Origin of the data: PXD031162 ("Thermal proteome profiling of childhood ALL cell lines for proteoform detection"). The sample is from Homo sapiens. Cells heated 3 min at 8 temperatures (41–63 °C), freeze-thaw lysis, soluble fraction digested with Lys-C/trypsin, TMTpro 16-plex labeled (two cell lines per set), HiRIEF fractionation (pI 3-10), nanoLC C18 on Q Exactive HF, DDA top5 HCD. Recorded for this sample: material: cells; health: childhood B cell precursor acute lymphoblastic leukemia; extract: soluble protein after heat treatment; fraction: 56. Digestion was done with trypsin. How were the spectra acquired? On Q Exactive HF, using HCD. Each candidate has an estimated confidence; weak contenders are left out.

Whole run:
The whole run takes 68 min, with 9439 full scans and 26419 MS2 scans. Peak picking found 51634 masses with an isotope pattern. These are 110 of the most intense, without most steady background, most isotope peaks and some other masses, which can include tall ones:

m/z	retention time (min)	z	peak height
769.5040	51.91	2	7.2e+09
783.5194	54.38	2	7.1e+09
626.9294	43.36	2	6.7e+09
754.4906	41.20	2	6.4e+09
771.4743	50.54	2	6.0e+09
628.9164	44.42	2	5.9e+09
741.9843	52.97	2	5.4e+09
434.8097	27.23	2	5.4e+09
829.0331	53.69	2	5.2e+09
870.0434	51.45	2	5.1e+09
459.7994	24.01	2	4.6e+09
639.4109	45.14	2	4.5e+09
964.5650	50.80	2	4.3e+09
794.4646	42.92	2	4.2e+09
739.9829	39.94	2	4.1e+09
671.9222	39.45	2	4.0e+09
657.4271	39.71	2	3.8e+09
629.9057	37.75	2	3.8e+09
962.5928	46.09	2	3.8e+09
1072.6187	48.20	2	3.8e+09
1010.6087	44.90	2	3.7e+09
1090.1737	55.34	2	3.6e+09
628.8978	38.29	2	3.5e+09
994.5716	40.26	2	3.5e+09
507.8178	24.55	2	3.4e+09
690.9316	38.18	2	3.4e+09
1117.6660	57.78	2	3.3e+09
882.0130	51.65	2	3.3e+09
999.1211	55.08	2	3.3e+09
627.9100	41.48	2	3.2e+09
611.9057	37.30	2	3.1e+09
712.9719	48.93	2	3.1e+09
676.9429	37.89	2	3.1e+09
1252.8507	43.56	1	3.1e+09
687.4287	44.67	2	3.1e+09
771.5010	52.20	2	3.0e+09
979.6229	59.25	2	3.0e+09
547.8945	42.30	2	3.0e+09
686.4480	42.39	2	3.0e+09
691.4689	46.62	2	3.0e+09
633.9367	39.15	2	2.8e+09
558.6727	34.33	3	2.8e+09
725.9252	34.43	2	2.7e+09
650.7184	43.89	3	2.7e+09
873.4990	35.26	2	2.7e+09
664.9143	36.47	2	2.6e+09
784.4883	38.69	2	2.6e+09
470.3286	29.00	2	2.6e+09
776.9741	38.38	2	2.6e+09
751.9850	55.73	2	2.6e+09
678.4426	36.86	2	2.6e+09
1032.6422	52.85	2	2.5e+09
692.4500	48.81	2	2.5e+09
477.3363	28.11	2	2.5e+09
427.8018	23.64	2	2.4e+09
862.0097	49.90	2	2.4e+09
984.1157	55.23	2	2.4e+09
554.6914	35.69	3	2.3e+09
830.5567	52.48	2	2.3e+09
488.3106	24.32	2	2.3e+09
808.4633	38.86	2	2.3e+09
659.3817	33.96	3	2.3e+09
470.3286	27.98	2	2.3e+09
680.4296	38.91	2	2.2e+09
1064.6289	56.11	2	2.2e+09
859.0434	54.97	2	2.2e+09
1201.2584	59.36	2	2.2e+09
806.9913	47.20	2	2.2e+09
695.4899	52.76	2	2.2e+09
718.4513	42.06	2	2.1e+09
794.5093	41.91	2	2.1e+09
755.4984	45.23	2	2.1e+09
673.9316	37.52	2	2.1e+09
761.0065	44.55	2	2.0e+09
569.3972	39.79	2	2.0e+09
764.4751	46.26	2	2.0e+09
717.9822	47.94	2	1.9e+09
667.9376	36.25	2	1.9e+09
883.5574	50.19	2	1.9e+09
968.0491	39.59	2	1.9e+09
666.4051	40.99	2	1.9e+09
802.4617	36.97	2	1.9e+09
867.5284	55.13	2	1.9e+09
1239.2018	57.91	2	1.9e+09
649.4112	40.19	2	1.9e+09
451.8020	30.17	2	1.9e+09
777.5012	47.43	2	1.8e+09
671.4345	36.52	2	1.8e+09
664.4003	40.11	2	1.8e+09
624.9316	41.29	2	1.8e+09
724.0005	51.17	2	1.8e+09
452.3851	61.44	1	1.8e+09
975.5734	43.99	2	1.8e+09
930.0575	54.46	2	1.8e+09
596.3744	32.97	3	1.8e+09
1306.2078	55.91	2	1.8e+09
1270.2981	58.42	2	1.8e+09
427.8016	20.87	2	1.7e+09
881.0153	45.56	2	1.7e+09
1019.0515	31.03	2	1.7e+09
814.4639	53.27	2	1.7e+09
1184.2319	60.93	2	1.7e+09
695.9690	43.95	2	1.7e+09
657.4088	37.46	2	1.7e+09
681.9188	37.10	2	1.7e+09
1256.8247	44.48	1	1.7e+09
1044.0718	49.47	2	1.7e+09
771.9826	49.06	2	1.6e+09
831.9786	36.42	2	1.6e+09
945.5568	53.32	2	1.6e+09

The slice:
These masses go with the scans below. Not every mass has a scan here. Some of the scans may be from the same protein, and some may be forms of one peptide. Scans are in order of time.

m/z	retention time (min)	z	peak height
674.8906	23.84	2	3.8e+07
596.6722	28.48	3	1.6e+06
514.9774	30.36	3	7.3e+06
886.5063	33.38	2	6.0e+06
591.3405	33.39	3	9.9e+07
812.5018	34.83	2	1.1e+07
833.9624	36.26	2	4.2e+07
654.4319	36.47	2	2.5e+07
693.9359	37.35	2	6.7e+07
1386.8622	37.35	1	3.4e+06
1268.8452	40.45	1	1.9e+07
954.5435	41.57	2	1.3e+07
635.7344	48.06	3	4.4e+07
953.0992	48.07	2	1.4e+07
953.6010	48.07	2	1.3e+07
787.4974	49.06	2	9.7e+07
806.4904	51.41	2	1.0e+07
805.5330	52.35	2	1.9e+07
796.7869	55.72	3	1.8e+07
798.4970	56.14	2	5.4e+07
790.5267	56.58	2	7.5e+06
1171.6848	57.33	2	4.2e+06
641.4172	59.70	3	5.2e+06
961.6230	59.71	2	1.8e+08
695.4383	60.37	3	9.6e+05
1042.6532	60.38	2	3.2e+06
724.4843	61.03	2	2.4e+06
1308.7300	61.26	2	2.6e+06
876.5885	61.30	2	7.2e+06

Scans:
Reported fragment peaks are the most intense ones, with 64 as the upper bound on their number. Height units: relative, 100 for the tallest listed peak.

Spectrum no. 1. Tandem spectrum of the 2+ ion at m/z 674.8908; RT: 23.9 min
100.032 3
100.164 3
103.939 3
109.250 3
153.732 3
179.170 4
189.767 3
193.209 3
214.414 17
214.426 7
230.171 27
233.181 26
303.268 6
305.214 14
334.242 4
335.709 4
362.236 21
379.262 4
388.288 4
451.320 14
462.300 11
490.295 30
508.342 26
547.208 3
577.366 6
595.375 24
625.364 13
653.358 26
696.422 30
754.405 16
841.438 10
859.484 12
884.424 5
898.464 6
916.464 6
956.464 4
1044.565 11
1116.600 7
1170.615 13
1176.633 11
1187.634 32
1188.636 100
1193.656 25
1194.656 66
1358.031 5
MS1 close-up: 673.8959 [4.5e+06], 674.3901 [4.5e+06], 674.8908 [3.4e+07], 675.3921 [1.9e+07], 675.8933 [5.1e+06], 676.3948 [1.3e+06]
Assignments:
- y1, 451.32
- y2, 508.34
- y3, 595.38
- y4, 696.42
- y5, 859.48
- b1, 362.24
- b2, 490.30
- b3, 653.36
- b4, 754.41
- b5, 841.44
- b6, 898.46
- y3-H2O, 577.37
- a1, 334.24
- a2, 462.30
- a3, 625.36
- cleaved tag, 305.21
Candidate peptides:
- (+304.21)-GQYTSGK(+304.21) - confident, 99%

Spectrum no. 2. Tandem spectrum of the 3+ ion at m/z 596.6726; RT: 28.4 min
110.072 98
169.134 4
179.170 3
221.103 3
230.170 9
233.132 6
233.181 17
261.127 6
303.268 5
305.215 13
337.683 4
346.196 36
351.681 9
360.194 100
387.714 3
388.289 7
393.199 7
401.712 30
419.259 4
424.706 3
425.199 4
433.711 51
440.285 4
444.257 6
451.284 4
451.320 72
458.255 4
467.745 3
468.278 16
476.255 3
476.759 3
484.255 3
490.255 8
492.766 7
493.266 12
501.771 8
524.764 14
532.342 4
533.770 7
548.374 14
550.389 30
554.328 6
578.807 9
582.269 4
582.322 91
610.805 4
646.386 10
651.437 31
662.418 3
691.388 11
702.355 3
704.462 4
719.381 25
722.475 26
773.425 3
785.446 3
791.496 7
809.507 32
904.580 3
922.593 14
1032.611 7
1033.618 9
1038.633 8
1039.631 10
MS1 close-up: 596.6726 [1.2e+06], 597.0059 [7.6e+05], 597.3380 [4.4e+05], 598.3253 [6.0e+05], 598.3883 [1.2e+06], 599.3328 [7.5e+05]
Assignments:
- y1, 451.32
- y2, 550.39
- y3, 651.44
- y4, 722.48
- y5, 809.51
- y6, 922.59
- b1, 468.28
- b2, 582.32
- b3, 719.38
- b3^2, 360.19
- b4^2, 433.71
- b5^2, 490.26
- b6^2, 533.77
- y4-H2O, 704.46
- y5-H2O, 791.50
- y6-H2O, 904.58
- b3-NH3, 702.36
- b3-NH3^2, 351.68
- b4-H2O^2, 424.71
- b4-NH3^2, 425.20
- b6-H2O^2, 524.76
- b8-H2O^2, 610.81
- a1, 440.29
- a2, 554.33
- a3, 691.39
- int(M(+15.99)L-CO), 233.13
- int(M(+15.99)L), 261.13
- immonium H, 110.07
- cleaved tag, 305.22
Candidate peptides:
- (+304.21)-YNHM(+15.99)LSATVK(+304.21) - confident, 99%

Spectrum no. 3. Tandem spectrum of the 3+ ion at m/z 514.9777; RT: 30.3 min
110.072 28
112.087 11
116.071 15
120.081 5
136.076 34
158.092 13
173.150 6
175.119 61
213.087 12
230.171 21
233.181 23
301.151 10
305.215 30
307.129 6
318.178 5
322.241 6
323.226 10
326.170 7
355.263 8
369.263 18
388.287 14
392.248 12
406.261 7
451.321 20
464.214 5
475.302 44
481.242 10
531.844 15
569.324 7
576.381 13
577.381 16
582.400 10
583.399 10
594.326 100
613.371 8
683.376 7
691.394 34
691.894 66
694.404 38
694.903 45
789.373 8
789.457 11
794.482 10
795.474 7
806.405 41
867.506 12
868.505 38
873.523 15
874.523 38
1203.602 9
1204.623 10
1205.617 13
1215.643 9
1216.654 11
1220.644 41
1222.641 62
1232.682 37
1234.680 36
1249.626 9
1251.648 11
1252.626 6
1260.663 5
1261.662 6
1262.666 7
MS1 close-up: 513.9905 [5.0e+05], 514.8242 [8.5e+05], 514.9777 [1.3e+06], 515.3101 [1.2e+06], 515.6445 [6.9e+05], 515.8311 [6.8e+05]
Assignments:
- y1, 175.12
- y2, 318.18
- y3, 481.24
- y4, 594.33
- y6, 806.41
- b1^2, 369.26
- b3^2, 475.30
- b4^2, 531.84
- b5^2, 613.37
- y1-NH3, 158.09
- y2-NH3, 301.15
- y3-NH3, 464.21
- y6-NH3, 789.37
- int(PDI), 326.17
- immonium R-NH3, 112.09
- immonium Y, 136.08
- cleaved tag, 305.22
Candidate peptides:
- (+304.21)-K(+304.21)PDIYE(+14.02)R - fairly confident, 90%

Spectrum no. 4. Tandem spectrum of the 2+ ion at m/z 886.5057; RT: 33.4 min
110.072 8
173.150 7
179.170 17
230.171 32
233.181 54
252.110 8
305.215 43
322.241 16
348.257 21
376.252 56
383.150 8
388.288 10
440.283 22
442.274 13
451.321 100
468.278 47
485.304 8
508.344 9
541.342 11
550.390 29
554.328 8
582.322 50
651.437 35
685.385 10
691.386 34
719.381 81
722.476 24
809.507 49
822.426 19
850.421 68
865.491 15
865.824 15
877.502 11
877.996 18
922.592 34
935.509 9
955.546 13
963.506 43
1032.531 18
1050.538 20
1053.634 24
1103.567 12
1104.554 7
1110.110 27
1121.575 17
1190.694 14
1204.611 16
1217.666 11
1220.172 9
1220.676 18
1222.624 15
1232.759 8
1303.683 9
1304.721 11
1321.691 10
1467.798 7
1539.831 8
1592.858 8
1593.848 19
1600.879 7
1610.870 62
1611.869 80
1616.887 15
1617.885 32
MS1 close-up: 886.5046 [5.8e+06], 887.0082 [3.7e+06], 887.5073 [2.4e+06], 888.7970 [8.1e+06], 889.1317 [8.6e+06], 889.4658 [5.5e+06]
Relative to scan 2, the neutral mass is about 16.00 Da lighter. Recurring here: scan 2's b2, b3, y1, y2, y3, y4, y5 and y6.
Assignments:
- y1, 451.32
- y2, 550.39
- y3, 651.44
- y4, 722.48
- y5, 809.51
- y6, 922.59
- y7, 1053.63
- y8, 1190.69
- b1, 468.28
- b2, 582.32
- b3, 719.38
- b4, 850.42
- b5, 963.51
- b6, 1050.54
- b7, 1121.58
- b8, 1222.62
- b9, 1321.69
- b6-H2O, 1032.53
- b7-H2O, 1103.57
- b7-NH3, 1104.55
- b8-H2O, 1204.61
- b9-H2O, 1303.68
- a1, 440.28
- a2, 554.33
- a3, 691.39
- a4, 822.43
- a5, 935.51
- precursor-H2O^2, 877.50
- precursor-NH3^2, 878.00
- int(NH), 252.11
- int(NHM), 383.15
- immonium H, 110.07
- cleaved tag, 305.22
Candidate peptides:
- (+304.21)-YNHMLSATVK(+304.21) - confident, 99%

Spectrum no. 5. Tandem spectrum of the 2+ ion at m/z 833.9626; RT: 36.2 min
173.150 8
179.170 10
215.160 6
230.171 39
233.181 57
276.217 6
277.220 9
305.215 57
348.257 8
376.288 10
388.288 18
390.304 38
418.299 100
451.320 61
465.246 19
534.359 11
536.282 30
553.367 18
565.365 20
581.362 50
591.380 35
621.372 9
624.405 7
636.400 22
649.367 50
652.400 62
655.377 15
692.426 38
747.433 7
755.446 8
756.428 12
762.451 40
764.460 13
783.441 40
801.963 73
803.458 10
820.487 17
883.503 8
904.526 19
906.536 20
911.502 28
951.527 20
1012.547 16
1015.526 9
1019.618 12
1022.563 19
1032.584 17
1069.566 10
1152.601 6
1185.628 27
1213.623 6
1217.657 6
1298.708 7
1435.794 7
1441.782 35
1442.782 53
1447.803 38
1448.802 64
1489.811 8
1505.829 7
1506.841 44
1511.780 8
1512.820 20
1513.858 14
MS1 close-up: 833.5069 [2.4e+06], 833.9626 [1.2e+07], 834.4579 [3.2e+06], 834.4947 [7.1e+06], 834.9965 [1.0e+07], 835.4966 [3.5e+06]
Assignments:
- y1, 451.32
- y3, 655.38
- y4, 756.43
- y6, 1015.53
- b1, 418.30
- b2, 581.36
- b3, 652.40
- b4, 783.44
- b5, 911.50
- b6, 1012.55
- b7, 1069.57
- y2-CH4SO, 534.36
- y3-CH4SO, 591.38
- y4-CH4SO, 692.43
- y5-CH4SO, 820.49
- y6-CH4SO, 951.53
- y7-CH4SO, 1022.56
- y8-CH4SO, 1185.63
- b8-CH4SO, 1152.60
- a1, 390.30
- a2, 553.37
- a3, 624.41
- a4, 755.45
- a5, 883.50
- precursor-CH4SO^2, 801.96
- cleaved tag, 305.22
Candidate peptides:
- (+304.21)-LYAMQTGM(+15.99)K(+304.21) - confident, 99%

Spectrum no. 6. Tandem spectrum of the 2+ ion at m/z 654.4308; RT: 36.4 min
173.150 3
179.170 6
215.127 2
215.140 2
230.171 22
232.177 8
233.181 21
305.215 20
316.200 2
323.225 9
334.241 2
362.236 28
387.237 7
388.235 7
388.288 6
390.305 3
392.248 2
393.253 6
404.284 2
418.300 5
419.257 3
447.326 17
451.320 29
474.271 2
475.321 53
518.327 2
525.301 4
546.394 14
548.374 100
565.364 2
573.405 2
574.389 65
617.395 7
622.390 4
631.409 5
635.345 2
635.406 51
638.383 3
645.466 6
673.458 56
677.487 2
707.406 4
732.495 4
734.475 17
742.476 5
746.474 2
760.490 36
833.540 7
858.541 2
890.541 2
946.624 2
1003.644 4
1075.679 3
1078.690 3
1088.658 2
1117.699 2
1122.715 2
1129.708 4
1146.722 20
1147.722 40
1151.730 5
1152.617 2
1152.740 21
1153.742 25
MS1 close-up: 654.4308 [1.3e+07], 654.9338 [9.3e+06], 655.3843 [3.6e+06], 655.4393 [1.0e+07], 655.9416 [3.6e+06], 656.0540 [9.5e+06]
Assignments:
- y1, 451.32
- y2, 548.37
- y3, 635.41
- y4, 734.48
- y5, 833.54
- y6, 946.62
- b1, 362.24
- b2, 475.32
- b3, 574.39
- b4, 673.46
- b5, 760.49
- y3-H2O, 617.40
- b5-H2O, 742.48
- a1, 334.24
- a2, 447.33
- a3, 546.39
- a4, 645.47
- a5, 732.50
- cleaved tag, 305.22
Candidate peptides:
- (+304.21)-GLVVSPK(+304.21) - confident, 98%

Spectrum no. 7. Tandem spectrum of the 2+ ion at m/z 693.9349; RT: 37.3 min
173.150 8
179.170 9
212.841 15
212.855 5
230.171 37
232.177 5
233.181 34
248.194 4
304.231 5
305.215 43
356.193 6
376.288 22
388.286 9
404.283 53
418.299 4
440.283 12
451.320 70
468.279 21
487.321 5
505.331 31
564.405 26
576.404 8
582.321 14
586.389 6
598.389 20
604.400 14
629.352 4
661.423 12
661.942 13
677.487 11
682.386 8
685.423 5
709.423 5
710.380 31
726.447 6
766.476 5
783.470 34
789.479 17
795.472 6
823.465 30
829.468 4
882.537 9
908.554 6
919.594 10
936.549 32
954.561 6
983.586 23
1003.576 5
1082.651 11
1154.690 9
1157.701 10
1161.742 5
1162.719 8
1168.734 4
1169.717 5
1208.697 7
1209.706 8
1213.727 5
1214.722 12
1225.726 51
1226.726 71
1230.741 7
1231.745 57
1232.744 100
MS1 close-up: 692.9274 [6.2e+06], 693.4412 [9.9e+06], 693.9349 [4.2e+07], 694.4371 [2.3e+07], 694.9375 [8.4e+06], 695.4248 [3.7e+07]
Assignments:
- y1, 451.32
- y2, 598.39
- y3, 726.45
- y4, 783.47
- y5, 882.54
- y6, 983.59
- b1, 404.28
- b2, 505.33
- b3, 604.40
- b4, 661.42
- b5, 789.48
- b6, 936.55
- y3-NH3, 709.42
- b2-H2O, 487.32
- b3-H2O, 586.39
- a1, 376.29
- a3, 576.40
- a6, 908.55
- precursor-NH3^2, 685.42
- cleaved tag, 305.22
Candidate peptides:
- (+304.21)-VTVGQFK(+304.21) - confident, 99%

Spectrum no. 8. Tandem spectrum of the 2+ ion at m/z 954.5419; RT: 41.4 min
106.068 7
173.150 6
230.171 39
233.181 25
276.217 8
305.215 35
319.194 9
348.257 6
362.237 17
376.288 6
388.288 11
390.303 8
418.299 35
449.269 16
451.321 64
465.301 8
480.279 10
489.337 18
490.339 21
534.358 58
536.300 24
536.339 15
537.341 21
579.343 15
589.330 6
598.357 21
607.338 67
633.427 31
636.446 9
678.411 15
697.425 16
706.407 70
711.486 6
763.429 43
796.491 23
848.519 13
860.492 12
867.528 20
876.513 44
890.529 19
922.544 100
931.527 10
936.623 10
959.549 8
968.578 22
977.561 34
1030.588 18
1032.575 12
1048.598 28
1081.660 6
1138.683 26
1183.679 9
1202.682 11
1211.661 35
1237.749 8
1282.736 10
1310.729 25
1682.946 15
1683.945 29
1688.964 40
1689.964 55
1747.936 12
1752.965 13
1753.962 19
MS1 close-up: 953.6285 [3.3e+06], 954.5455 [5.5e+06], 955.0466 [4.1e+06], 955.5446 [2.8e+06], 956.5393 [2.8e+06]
Assignments:
- y1, 451.32
- y2, 598.36
- y3, 697.43
- y4, 860.49
- y5, 931.53
- y6, 1032.58
- y8, 1202.68
- b1, 362.24
- b2, 449.27
- b3, 536.30
- b4, 607.34
- b5, 706.41
- b6, 763.43
- b7, 876.51
- b8, 977.56
- b9, 1048.60
- b10, 1211.66
- b11, 1310.73
- y2-CH4SO, 534.36
- y3-CH4SO, 633.43
- y4-CH4SO, 796.49
- y5-CH4SO, 867.53
- y6-CH4SO, 968.58
- y7-CH4SO, 1081.66
- y8-CH4SO, 1138.68
- y9-CH4SO, 1237.75
- b4-H2O, 589.33
- b8-H2O, 959.55
- b9-H2O, 1030.59
- a4, 579.34
- a5, 678.41
- a7, 848.52
- a11, 1282.74
- precursor-CH4SO^2, 922.54
- cleaved tag, 305.22
Candidate peptides:
- (+304.21)-GSSAVGLTAYVM(+15.99)K(+304.21) - confident, 99%

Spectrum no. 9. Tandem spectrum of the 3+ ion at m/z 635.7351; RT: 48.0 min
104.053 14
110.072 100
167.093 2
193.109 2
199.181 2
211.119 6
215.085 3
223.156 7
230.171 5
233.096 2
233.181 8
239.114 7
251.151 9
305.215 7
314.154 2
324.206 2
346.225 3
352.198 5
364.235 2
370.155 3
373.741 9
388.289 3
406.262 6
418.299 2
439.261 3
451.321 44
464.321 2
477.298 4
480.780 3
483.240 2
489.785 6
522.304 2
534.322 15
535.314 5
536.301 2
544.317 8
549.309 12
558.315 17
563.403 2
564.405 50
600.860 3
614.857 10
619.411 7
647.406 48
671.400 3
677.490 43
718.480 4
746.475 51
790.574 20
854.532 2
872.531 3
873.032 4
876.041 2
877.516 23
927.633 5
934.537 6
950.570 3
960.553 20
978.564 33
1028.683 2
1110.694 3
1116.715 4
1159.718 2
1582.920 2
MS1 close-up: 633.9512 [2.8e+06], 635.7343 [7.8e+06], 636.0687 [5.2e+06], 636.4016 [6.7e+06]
Assignments:
- y1, 451.32
- y2, 564.41
- y3, 677.49
- y4, 790.57
- y5, 927.63
- y5^2, 464.32
- y6, 1028.68
- y7, 1159.72
- b1, 406.26
- b2, 477.30
- b3, 534.32
- b4, 647.41
- b5, 746.48
- b6, 877.52
- b7, 978.56
- b8^2, 558.32
- b9^2, 614.86
- b10^2, 671.40
- b7-H2O, 960.55
- b8-H2O^2, 549.31
- a4, 619.41
- a5, 718.48
- a7, 950.57
- int(TH-CO), 211.12
- int(MT-H2O), 215.09
- int(HL-CO), 223.16
- int(MT), 233.10
- int(TH), 239.11
- int(HL), 251.15
- int(THL), 352.20
- int(HLI), 364.24
- int(MTH), 370.16
- int(MTHL), 483.24
- immonium M, 104.05
- immonium H, 110.07
- cleaved tag, 305.22
Candidate peptides:
- (+304.21)-TAGLVMTHLILK(+304.21) - confident, 99%

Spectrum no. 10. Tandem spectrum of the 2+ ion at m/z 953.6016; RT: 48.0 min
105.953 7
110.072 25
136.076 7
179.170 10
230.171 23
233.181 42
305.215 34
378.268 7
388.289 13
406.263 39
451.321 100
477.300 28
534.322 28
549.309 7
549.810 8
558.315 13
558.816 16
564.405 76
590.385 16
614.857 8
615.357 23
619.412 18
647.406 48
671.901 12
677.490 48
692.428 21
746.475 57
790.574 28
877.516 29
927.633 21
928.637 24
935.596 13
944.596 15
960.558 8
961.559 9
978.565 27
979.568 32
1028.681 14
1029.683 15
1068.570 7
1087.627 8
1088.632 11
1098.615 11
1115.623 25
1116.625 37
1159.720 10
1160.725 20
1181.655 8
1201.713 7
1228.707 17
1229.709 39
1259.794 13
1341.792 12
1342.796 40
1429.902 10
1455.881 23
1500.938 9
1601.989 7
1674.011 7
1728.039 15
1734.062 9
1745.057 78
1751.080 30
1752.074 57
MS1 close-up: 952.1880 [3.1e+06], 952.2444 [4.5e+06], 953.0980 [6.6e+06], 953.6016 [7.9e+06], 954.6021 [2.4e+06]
Assignments:
- y1, 451.32
- y2, 564.41
- y3, 677.49
- y4, 790.57
- y5, 927.63
- y6, 1028.68
- y7, 1159.72
- b1, 406.26
- b2, 477.30
- b3, 534.32
- b4, 647.41
- b5, 746.48
- b6, 877.52
- b7, 978.57
- b8, 1115.62
- b8^2, 558.32
- b9, 1228.71
- b9^2, 614.86
- b10, 1341.79
- b7-H2O, 960.56
- b8-H2O^2, 549.31
- a1, 378.27
- a4, 619.41
- a8, 1087.63
- immonium H, 110.07
- cleaved tag, 305.22
- b8-H2O^2 M+1, 549.81
- b8^2 M+1, 558.82
- b9^2 M+1, 615.36
- y5 M+1, 928.64
- b7-H2O M+1, 961.56
- b7 M+1, 979.57
- y6 M+1, 1029.68
- a8 M+1, 1088.63
- b8 M+1, 1116.63
- y7 M+1, 1160.73
- b9 M+1, 1229.71
- b10 M+1, 1342.80
Candidate peptides:
- (+304.21)-TAGLVMTHLILK(+304.21) at M+1 - confident, 99%

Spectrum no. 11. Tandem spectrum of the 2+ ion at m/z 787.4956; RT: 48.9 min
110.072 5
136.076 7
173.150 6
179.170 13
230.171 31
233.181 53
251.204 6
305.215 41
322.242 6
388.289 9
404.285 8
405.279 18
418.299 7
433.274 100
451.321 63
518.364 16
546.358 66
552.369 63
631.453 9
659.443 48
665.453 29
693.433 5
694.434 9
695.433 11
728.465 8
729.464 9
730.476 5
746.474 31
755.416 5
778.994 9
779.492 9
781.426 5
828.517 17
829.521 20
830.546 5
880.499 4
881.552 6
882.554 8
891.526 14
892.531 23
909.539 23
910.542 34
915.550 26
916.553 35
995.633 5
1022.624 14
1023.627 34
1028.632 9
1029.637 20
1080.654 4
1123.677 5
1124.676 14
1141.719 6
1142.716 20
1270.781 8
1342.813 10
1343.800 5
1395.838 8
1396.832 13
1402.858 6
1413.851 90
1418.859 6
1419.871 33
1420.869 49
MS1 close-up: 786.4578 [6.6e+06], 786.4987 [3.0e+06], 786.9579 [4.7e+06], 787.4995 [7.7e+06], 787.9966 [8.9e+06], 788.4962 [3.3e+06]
Assignments:
- y1, 451.32
- y2, 552.37
- y3, 665.45
- y4, 828.52
- y5, 915.55
- y6, 1028.63
- y7, 1141.72
- b1, 433.27
- b2, 546.36
- b3, 659.44
- b4, 746.47
- b5, 909.54
- b6, 1022.62
- b7, 1123.68
- b4-H2O, 728.47
- b5-H2O, 891.53
- a1, 405.28
- a2, 518.36
- a3, 631.45
- immonium Y, 136.08
- cleaved tag, 305.22
Candidate peptides:
- (+304.21)-QLLSYITK(+304.21) - confident, 99%

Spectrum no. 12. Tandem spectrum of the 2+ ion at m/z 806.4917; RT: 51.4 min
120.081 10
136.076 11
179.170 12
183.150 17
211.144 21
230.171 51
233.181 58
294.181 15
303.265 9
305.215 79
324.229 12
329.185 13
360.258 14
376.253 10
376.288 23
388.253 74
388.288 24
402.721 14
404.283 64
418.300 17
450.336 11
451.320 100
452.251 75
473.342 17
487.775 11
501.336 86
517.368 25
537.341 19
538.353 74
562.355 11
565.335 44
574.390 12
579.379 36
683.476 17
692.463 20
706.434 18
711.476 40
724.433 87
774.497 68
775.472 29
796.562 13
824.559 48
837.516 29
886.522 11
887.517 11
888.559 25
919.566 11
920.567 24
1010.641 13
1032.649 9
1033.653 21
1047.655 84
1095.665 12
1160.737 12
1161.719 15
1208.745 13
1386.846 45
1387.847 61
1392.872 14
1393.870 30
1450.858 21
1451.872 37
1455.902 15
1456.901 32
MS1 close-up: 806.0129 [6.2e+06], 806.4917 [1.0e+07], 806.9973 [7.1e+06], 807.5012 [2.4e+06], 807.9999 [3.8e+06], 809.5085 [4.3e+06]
Assignments:
- y1, 451.32
- y2, 538.35
- y3, 724.43
- y4, 837.52
- y6, 1047.66
- y7, 1160.74
- b1, 452.25
- b2, 565.34
- b4, 775.47
- b5, 888.56
- b2-CH4SO, 501.34
- b4-CH4SO, 711.48
- b5-CH4SO, 824.56
- b6-CH4SO, 1010.64
- a2, 537.34
- precursor-CH4SO^2, 774.50
- int(LPL), 324.23
- cleaved tag, 305.22
Candidate peptides:
- (+304.21)-M(+15.99)LPLIWSK(+304.21) - confident, 99%

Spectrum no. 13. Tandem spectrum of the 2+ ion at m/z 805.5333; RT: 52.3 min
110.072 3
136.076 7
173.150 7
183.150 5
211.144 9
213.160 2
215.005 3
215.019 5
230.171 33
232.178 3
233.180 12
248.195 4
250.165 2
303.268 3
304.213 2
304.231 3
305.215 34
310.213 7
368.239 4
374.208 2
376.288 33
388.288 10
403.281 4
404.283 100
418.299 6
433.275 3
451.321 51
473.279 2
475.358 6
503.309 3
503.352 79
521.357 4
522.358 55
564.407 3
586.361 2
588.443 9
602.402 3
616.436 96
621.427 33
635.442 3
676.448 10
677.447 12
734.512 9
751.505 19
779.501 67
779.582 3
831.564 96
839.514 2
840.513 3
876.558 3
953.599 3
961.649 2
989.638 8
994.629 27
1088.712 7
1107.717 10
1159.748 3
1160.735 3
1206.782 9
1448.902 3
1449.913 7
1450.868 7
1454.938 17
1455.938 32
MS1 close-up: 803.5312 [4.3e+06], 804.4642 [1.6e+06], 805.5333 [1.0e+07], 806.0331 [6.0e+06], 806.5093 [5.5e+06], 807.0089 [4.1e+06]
Assignments:
- y1, 451.32
- y2, 522.36
- y3, 621.43
- y4, 734.51
- y5, 831.56
- y6, 994.63
- y7, 1107.72
- y8, 1206.78
- b1, 404.28
- b2, 503.35
- b3, 616.44
- b4, 779.50
- b5, 876.56
- b6, 989.64
- b7, 1088.71
- b8, 1159.75
- a1, 376.29
- a2, 475.36
- a3, 588.44
- a4, 751.51
- a6, 961.65
- int(PL-CO), 183.15
- int(PL), 211.14
- int(VL), 213.16
- int(PLV), 310.21
- int(LYP), 374.21
- int(VLYP), 473.28
- immonium Y, 136.08
- cleaved tag, 305.22
Candidate peptides:
- (+304.21)-VVLYPLVAK(+304.21) - confident, 99%

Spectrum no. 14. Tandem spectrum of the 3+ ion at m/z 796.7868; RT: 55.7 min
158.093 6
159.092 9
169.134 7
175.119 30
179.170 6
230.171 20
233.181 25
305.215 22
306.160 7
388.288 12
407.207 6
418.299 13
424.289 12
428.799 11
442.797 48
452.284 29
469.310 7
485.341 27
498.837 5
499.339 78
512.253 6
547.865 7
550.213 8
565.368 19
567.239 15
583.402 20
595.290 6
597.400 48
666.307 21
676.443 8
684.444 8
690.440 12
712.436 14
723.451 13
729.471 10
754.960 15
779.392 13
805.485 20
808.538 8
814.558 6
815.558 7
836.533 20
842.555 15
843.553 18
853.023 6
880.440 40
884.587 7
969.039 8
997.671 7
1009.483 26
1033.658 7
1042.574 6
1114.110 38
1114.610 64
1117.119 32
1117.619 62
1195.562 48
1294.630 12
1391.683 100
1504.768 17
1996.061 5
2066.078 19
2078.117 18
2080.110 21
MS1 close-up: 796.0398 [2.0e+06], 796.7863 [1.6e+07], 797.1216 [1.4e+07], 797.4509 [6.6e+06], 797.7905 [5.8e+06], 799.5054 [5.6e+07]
Assignments:
- y1, 175.12
- y2, 306.16
- y3, 407.21
- y4, 567.24
- y5, 666.31
- y6, 779.39
- y7, 880.44
- y8, 1009.48
- y9, 1195.56
- y10, 1294.63
- y11, 1391.68
- y12, 1504.77
- y13^2, 969.04
- b1, 452.28
- b2, 884.59
- b2^2, 442.80
- b3, 997.67
- b3^2, 499.34
- b4^2, 547.87
- b5^2, 597.40
- b6^2, 690.44
- b7^2, 754.96
- b8^2, 805.49
- y1-NH3, 158.09
- y4-NH3, 550.21
- b9-H2O^2, 853.02
- a1, 424.29
- int(PVWE), 512.25
- immonium W, 159.09
- cleaved tag, 305.22
Candidate peptides:
- (+304.21)-FK(+304.21)LPVWETIVC(+57.02)TMR - confident, 99%

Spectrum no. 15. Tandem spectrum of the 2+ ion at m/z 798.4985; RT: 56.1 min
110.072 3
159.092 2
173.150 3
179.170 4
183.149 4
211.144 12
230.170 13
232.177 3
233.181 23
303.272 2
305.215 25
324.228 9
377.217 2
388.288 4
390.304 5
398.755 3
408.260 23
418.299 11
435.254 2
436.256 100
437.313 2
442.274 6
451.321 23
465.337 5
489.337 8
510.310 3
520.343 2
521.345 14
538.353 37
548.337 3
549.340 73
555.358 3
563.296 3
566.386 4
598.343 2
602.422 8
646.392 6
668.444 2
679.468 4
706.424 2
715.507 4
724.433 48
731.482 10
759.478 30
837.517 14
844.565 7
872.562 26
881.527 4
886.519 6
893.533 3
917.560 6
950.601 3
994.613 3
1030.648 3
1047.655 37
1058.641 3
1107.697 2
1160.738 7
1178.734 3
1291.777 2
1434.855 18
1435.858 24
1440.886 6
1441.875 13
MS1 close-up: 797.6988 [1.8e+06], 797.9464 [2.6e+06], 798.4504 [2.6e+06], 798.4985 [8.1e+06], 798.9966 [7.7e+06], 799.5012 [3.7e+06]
Against scan 12, the neutral mass is about 15.99 Da lighter. The peaks in common include scan 12's y1, y2, y3, y4, y6 and y7. Moved by the same mass: that scan's b1 to 436.26, b2 to 549.34, b4 to 759.48, b5 to 872.56.
Assignments:
- y1, 451.32
- y2, 538.35
- y3, 724.43
- y4, 837.52
- y5, 950.60
- y6, 1047.66
- y7, 1160.74
- b1, 436.26
- b2, 549.34
- b3, 646.39
- b4, 759.48
- b5, 872.56
- b6, 1058.64
- y2-H2O, 520.34
- y3-H2O, 706.42
- a1, 408.26
- a2, 521.35
- a4, 731.48
- a5, 844.57
- a6, 1030.65
- int(LP-CO), 183.15
- int(LP), 211.14
- int(LPL), 324.23
- int(LPLI), 437.31
- int(PLIW), 510.31
- immonium W, 159.09
- cleaved tag, 305.22
Candidate peptides:
- (+304.21)-MLPLIWSK(+304.21) - confident, 99%

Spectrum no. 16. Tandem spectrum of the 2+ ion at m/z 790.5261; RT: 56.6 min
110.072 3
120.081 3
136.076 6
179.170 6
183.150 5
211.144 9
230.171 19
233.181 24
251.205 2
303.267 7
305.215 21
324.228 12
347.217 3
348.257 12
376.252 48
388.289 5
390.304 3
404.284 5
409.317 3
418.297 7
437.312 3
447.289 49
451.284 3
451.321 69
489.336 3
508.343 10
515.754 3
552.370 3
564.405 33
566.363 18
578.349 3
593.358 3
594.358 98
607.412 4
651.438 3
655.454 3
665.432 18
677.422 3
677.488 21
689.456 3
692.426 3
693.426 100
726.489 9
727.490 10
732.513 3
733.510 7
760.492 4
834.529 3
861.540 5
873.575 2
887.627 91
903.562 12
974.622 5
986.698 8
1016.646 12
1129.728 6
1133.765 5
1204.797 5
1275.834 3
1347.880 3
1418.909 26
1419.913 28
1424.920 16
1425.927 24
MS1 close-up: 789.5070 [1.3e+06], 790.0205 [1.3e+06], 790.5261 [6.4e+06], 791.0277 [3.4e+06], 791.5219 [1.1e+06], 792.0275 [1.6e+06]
Assignments:
- y1, 451.32
- y2, 564.41
- y3, 677.49
- y5, 887.63
- y6, 986.70
- y7, 1133.77
- y8, 1204.80
- b1, 376.25
- b2, 447.29
- b3, 594.36
- b4, 693.43
- b6, 903.56
- b7, 1016.65
- b8, 1129.73
- a1, 348.26
- a3, 566.36
- a4, 665.43
- int(PL-CO), 183.15
- int(PL), 211.14
- int(PLL), 324.23
- int(PLLL), 437.31
- immonium F, 120.08
- cleaved tag, 305.22
Candidate peptides:
- (+304.21)-AAFVPLLLK(+304.21) - confident, 99%

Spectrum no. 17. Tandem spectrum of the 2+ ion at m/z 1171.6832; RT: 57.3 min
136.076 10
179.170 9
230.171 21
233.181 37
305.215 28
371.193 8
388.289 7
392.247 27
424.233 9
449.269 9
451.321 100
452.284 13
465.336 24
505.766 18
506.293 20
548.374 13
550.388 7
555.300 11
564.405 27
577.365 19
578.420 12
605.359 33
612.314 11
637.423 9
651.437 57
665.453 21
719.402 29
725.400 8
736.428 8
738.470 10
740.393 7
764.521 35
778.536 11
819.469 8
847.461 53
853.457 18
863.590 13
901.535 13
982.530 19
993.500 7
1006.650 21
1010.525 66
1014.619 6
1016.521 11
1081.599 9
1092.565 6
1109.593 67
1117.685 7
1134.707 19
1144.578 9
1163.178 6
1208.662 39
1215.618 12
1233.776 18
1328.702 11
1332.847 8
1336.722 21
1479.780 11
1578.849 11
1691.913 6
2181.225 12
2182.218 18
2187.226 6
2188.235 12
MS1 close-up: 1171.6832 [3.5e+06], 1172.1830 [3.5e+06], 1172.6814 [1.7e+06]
Assignments:
- y1, 451.32
- y2, 564.41
- y3, 651.44
- y4, 764.52
- y5, 863.59
- y6, 1006.65
- y7, 1134.71
- y8, 1233.78
- y9, 1332.85
- b1, 392.25
- b2, 449.27
- b3, 506.29
- b4, 605.36
- b5, 719.40
- b6, 847.46
- b7, 1010.53
- b8, 1109.59
- b9, 1208.66
- b10, 1336.72
- b11, 1479.78
- b12, 1578.85
- y7-NH3, 1117.69
- b7-NH3, 993.50
- b8-NH3, 1092.57
- a4, 577.37
- a6, 819.47
- a7, 982.53
- a8, 1081.60
- precursor-NH3^2, 1163.18
- int(VQE(+14.02)), 371.19
- immonium Y, 136.08
- cleaved tag, 305.22
Candidate peptides:
- (+304.21)-SGGVNQYVVQE(+14.02)VLSIK(+304.21) - fairly confident, 90%

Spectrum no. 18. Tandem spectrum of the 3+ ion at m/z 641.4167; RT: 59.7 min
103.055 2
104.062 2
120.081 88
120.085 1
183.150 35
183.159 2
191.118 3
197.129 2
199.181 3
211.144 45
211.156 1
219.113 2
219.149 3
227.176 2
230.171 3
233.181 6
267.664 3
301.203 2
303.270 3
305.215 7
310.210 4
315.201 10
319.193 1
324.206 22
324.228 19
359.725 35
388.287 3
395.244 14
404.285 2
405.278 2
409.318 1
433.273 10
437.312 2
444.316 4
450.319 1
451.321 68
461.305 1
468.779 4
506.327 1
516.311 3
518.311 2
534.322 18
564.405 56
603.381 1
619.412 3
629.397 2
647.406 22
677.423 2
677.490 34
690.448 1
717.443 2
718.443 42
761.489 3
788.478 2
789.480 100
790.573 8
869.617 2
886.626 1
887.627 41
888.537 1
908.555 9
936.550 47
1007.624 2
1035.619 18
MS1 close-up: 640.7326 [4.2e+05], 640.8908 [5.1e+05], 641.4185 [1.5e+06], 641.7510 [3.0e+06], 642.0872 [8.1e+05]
Relative to scan 16, the neutral mass is about 342.19 Da heavier. The peaks in common include that scan's y1, y2, y3 and y5. Shifted by that mass: scan 16's b1 to 718.44 (b4 here), b2 to 789.48 (b5 here), b3 to 936.55 (b6 here), b4 to 1035.62 (b7 here).
Assignments:
- y1, 451.32
- y2, 564.41
- y3, 677.49
- y4, 790.57
- y5, 887.63
- y5^2, 444.32
- b1, 433.27
- b2, 534.32
- b3, 647.41
- b4, 718.44
- b5, 789.48
- b6, 936.55
- b7, 1035.62
- b2-H2O, 516.31
- b3-H2O, 629.40
- a1, 405.28
- a2, 506.33
- a3, 619.41
- a4, 690.45
- a5, 761.49
- a6, 908.56
- a7, 1007.62
- int(PL-CO), 183.15
- int(AF-CO), 191.12
- int(VP), 197.13
- int(LL-CO), 199.18
- int(PL), 211.14
- int(AF), 219.11
- int(LL), 227.18
- int(VPL), 310.21
- int(PLL), 324.23
- int(PLLL), 437.31
- immonium F, 120.08
- cleaved tag, 305.22
Candidate peptides:
- (+304.21)-QTLAAFVPLLLK(+304.21) - confident, 99%

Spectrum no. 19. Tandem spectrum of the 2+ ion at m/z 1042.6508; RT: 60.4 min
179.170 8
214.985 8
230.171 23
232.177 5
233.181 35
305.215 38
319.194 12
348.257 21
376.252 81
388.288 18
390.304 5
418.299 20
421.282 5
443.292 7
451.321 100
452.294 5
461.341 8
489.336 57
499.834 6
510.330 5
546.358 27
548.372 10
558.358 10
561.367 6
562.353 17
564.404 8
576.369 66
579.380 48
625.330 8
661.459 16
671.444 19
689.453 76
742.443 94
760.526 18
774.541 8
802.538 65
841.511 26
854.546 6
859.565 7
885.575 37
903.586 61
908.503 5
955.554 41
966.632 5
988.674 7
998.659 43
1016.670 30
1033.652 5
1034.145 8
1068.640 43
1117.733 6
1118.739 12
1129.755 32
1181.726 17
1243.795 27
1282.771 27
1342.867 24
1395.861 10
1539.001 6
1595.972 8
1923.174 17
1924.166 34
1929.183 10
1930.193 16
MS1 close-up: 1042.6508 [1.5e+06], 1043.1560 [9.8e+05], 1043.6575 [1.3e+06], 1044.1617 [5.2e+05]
Assignments:
- y1, 451.32
- y2, 579.38
- y3, 742.44
- y4, 841.51
- y5, 955.55
- y6, 1068.64
- y7, 1181.73
- y8, 1282.77
- y9, 1395.86
- y11, 1595.97
- b1, 376.25
- b2, 489.34
- b3, 576.37
- b4, 689.45
- b5, 802.54
- b6, 903.59
- b7, 1016.67
- b8, 1129.76
- b9, 1243.80
- b10, 1342.87
- y2-H2O, 561.37
- y2-NH3, 562.35
- b3-H2O, 558.36
- b4-H2O, 671.44
- b6-H2O, 885.58
- b7-H2O, 998.66
- a1, 348.26
- a2, 461.34
- a3, 548.37
- a4, 661.46
- a5, 774.54
- a7, 988.67
- precursor-H2O^2, 1033.65
- precursor-NH3^2, 1034.15
- cleaved tag, 305.22
Candidate peptides:
- (+304.21)-ALSLLTLLNVYQK(+304.21) - confident, 99%

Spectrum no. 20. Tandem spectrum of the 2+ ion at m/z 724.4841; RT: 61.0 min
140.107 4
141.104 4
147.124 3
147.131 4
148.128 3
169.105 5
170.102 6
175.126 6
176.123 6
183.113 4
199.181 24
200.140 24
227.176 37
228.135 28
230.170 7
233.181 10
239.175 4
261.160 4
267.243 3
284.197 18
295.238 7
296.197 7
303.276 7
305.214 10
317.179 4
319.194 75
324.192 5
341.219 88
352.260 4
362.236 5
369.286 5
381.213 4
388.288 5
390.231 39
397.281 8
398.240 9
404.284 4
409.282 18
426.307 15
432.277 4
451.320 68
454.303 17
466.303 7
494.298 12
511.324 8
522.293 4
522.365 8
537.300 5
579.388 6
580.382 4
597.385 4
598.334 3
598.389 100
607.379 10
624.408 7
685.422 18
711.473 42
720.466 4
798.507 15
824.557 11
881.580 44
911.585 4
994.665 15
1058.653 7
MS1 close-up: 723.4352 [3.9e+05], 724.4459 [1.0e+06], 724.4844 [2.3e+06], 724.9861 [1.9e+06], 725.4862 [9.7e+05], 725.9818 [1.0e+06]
Assignments:
- y1, 451.32
- y2, 598.39
- y3, 711.47
- y4, 824.56
- y5, 881.58
- y6, 994.67
- b2, 227.18
- b3, 341.22
- b4, 454.30
- b6, 624.41
- y2-H2O, 580.38
- b3-NH3, 324.19
- b6-NH3, 607.38
- b7-NH3, 720.47
- a2, 199.18
- a4, 426.31
- int(LN-CO), 200.14
- int(LN), 228.14
- int(IF), 261.16
- int(ILG), 284.20
- int(ILGL), 397.28
- int(NILG), 398.24
- cleaved tag, 305.21
Candidate peptides:
- LLNILGLIFK(+304.21) - confident, 99%

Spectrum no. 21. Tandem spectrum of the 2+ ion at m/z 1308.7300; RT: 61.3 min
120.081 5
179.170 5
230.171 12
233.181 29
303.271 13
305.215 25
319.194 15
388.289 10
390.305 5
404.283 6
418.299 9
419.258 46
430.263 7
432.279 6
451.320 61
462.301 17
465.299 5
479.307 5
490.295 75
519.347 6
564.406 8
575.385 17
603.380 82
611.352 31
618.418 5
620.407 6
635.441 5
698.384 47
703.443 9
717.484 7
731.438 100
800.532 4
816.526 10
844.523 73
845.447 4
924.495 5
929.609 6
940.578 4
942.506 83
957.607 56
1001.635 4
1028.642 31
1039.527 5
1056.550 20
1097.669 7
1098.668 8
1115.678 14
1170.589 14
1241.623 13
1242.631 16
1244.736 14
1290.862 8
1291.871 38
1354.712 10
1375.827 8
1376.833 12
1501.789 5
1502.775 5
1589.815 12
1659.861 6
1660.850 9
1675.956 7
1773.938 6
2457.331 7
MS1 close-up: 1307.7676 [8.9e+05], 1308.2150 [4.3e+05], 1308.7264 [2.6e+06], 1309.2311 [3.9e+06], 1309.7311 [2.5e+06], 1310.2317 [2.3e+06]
Assignments:
- y1, 451.32
- y2, 611.35
- y3, 698.38
- y4, 845.45
- y5, 942.51
- y6, 1056.55
- y7, 1170.59
- y8, 1241.62
- y9, 1354.71
- y10, 1501.79
- y12, 1659.86
- b1, 419.26
- b2, 490.30
- b3, 603.38
- b4, 731.44
- b5, 844.52
- b6, 957.61
- b7, 1028.64
- b8, 1115.68
- b10, 1375.83
- y5-H2O, 924.50
- y6-NH3, 1039.53
- b6-NH3, 940.58
- b8-H2O, 1097.67
- b9-H2O, 1244.74
- a2, 462.30
- a3, 575.39
- a4, 703.44
- a5, 816.53
- a6, 929.61
- immonium F, 120.08
- cleaved tag, 305.22
- b8-H2O M+1, 1098.67
- y8 M+1, 1242.63
- b10 M+1, 1376.83
Candidate peptides:
- (+304.21)-NAIQLLASFLANNPFSC(+57.02)K(+304.21) - confident, 99%

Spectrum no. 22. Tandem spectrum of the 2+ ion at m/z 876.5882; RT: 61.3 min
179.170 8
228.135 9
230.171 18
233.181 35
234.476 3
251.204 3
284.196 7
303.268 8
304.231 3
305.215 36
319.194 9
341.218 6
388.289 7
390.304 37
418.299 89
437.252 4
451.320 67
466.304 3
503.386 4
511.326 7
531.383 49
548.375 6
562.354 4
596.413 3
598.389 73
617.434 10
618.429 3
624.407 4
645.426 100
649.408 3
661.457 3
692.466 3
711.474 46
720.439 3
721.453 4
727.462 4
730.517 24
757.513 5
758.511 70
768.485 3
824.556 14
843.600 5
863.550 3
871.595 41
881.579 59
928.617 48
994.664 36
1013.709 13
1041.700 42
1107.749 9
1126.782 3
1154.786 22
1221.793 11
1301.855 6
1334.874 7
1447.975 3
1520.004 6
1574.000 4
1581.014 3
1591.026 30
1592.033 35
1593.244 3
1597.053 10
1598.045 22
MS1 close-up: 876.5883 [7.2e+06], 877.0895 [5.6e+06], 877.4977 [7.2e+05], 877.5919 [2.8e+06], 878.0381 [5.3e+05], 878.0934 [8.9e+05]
Compared with scan 20, this peptide measures about 304.21 Da heavier. The peaks in common include scan 20's y1, y2, y3, y4, y5 and y6. Shifted by that mass: scan 20's b2 to 531.38, b3 to 645.43, b4 to 758.51, b6 to 928.62.
Assignments:
- y1, 451.32
- y2, 598.39
- y3, 711.47
- y4, 824.56
- y5, 881.58
- y6, 994.66
- y7, 1107.75
- y8, 1221.79
- y9, 1334.87
- b1, 418.30
- b2, 531.38
- b3, 645.43
- b4, 758.51
- b5, 871.60
- b6, 928.62
- b7, 1041.70
- b8, 1154.79
- b9, 1301.86
- a1, 390.30
- a2, 503.39
- a3, 617.43
- a4, 730.52
- a5, 843.60
- a7, 1013.71
- a8, 1126.78
- int(LN), 228.14
- int(ILG), 284.20
- int(LNI), 341.22
- cleaved tag, 305.22
Candidate peptides:
- (+304.21)-LLNILGLIFK(+304.21) - confident, 99%

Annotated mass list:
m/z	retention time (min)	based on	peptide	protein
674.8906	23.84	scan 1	(+304.21)-GQYTSGK(+304.21)	MCM4
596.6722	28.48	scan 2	(+304.21)-YNHM(+15.99)LSATVK(+304.21)	NCAPD2
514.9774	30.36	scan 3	(+304.21)-K(+304.21)PDIYE(+14.02)R	MCM4
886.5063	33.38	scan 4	(+304.21)-YNHMLSATVK(+304.21)	NCAPD2
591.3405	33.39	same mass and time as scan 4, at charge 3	(+304.21)-YNHMLSATVK(+304.21)	NCAPD2
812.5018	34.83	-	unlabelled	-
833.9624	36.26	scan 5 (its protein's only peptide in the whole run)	(+304.21)-LYAMQTGM(+15.99)K(+304.21)	VTA1 (rests on one peptide)
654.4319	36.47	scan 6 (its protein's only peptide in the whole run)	(+304.21)-GLVVSPK(+304.21)	TXNL4A (rests on one peptide)
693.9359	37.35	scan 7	(+304.21)-VTVGQFK(+304.21)	VPS29
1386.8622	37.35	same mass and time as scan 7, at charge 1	(+304.21)-VTVGQFK(+304.21)	VPS29
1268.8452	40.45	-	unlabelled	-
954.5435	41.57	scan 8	(+304.21)-GSSAVGLTAYVM(+15.99)K(+304.21)	MCM4
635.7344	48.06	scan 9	(+304.21)-TAGLVMTHLILK(+304.21)	NCAPD2
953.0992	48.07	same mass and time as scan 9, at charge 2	(+304.21)-TAGLVMTHLILK(+304.21)	NCAPD2
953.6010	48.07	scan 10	(+304.21)-TAGLVMTHLILK(+304.21) at M+1	NCAPD2
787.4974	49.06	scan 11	(+304.21)-QLLSYITK(+304.21)	NCAPD2
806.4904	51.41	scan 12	(+304.21)-M(+15.99)LPLIWSK(+304.21)	NCAPD2
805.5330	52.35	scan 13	(+304.21)-VVLYPLVAK(+304.21)	AIP
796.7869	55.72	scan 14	(+304.21)-FK(+304.21)LPVWETIVC(+57.02)TMR	AIP
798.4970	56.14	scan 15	(+304.21)-MLPLIWSK(+304.21)	NCAPD2
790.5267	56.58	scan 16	(+304.21)-AAFVPLLLK(+304.21)	NCAPD2
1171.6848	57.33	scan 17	(+304.21)-SGGVNQYVVQE(+14.02)VLSIK(+304.21)	NCAPD2
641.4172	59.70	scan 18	(+304.21)-QTLAAFVPLLLK(+304.21)	NCAPD2
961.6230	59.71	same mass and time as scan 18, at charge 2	(+304.21)-QTLAAFVPLLLK(+304.21)	NCAPD2
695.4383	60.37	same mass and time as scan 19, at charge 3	(+304.21)-ALSLLTLLNVYQK(+304.21)	TASOR
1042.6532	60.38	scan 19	(+304.21)-ALSLLTLLNVYQK(+304.21)	TASOR
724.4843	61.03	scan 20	LLNILGLIFK(+304.21)	NCAPD2
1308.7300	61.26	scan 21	(+304.21)-NAIQLLASFLANNPFSC(+57.02)K(+304.21)	NCAPD2
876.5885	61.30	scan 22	(+304.21)-LLNILGLIFK(+304.21)	NCAPD2

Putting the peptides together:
- Scans 1, 3 and 8: 3 peptides of DNA replication licensing factor MCM4 (MCM4, P33991). These scans cover residues 455-461 and 530-549 of its 863 residues.
- Scans 2, 4, 9, 10, 11, 12, 15, 16, 17, 18, 20, 21 and 22: 9 peptides of Condensin complex subunit 1 (NCAPD2, Q15021). These scans cover residues 20-35, 234-243, 423-440, 562-571, 678-685, 1009-1020, 1111-1122 and 1192-1199 of its 1401 residues.
- Scans 13 and 14: 2 peptides of AH receptor-interacting protein (AIP, O00170). These scans cover residues 68-81 and 95-103 of its 330 residues.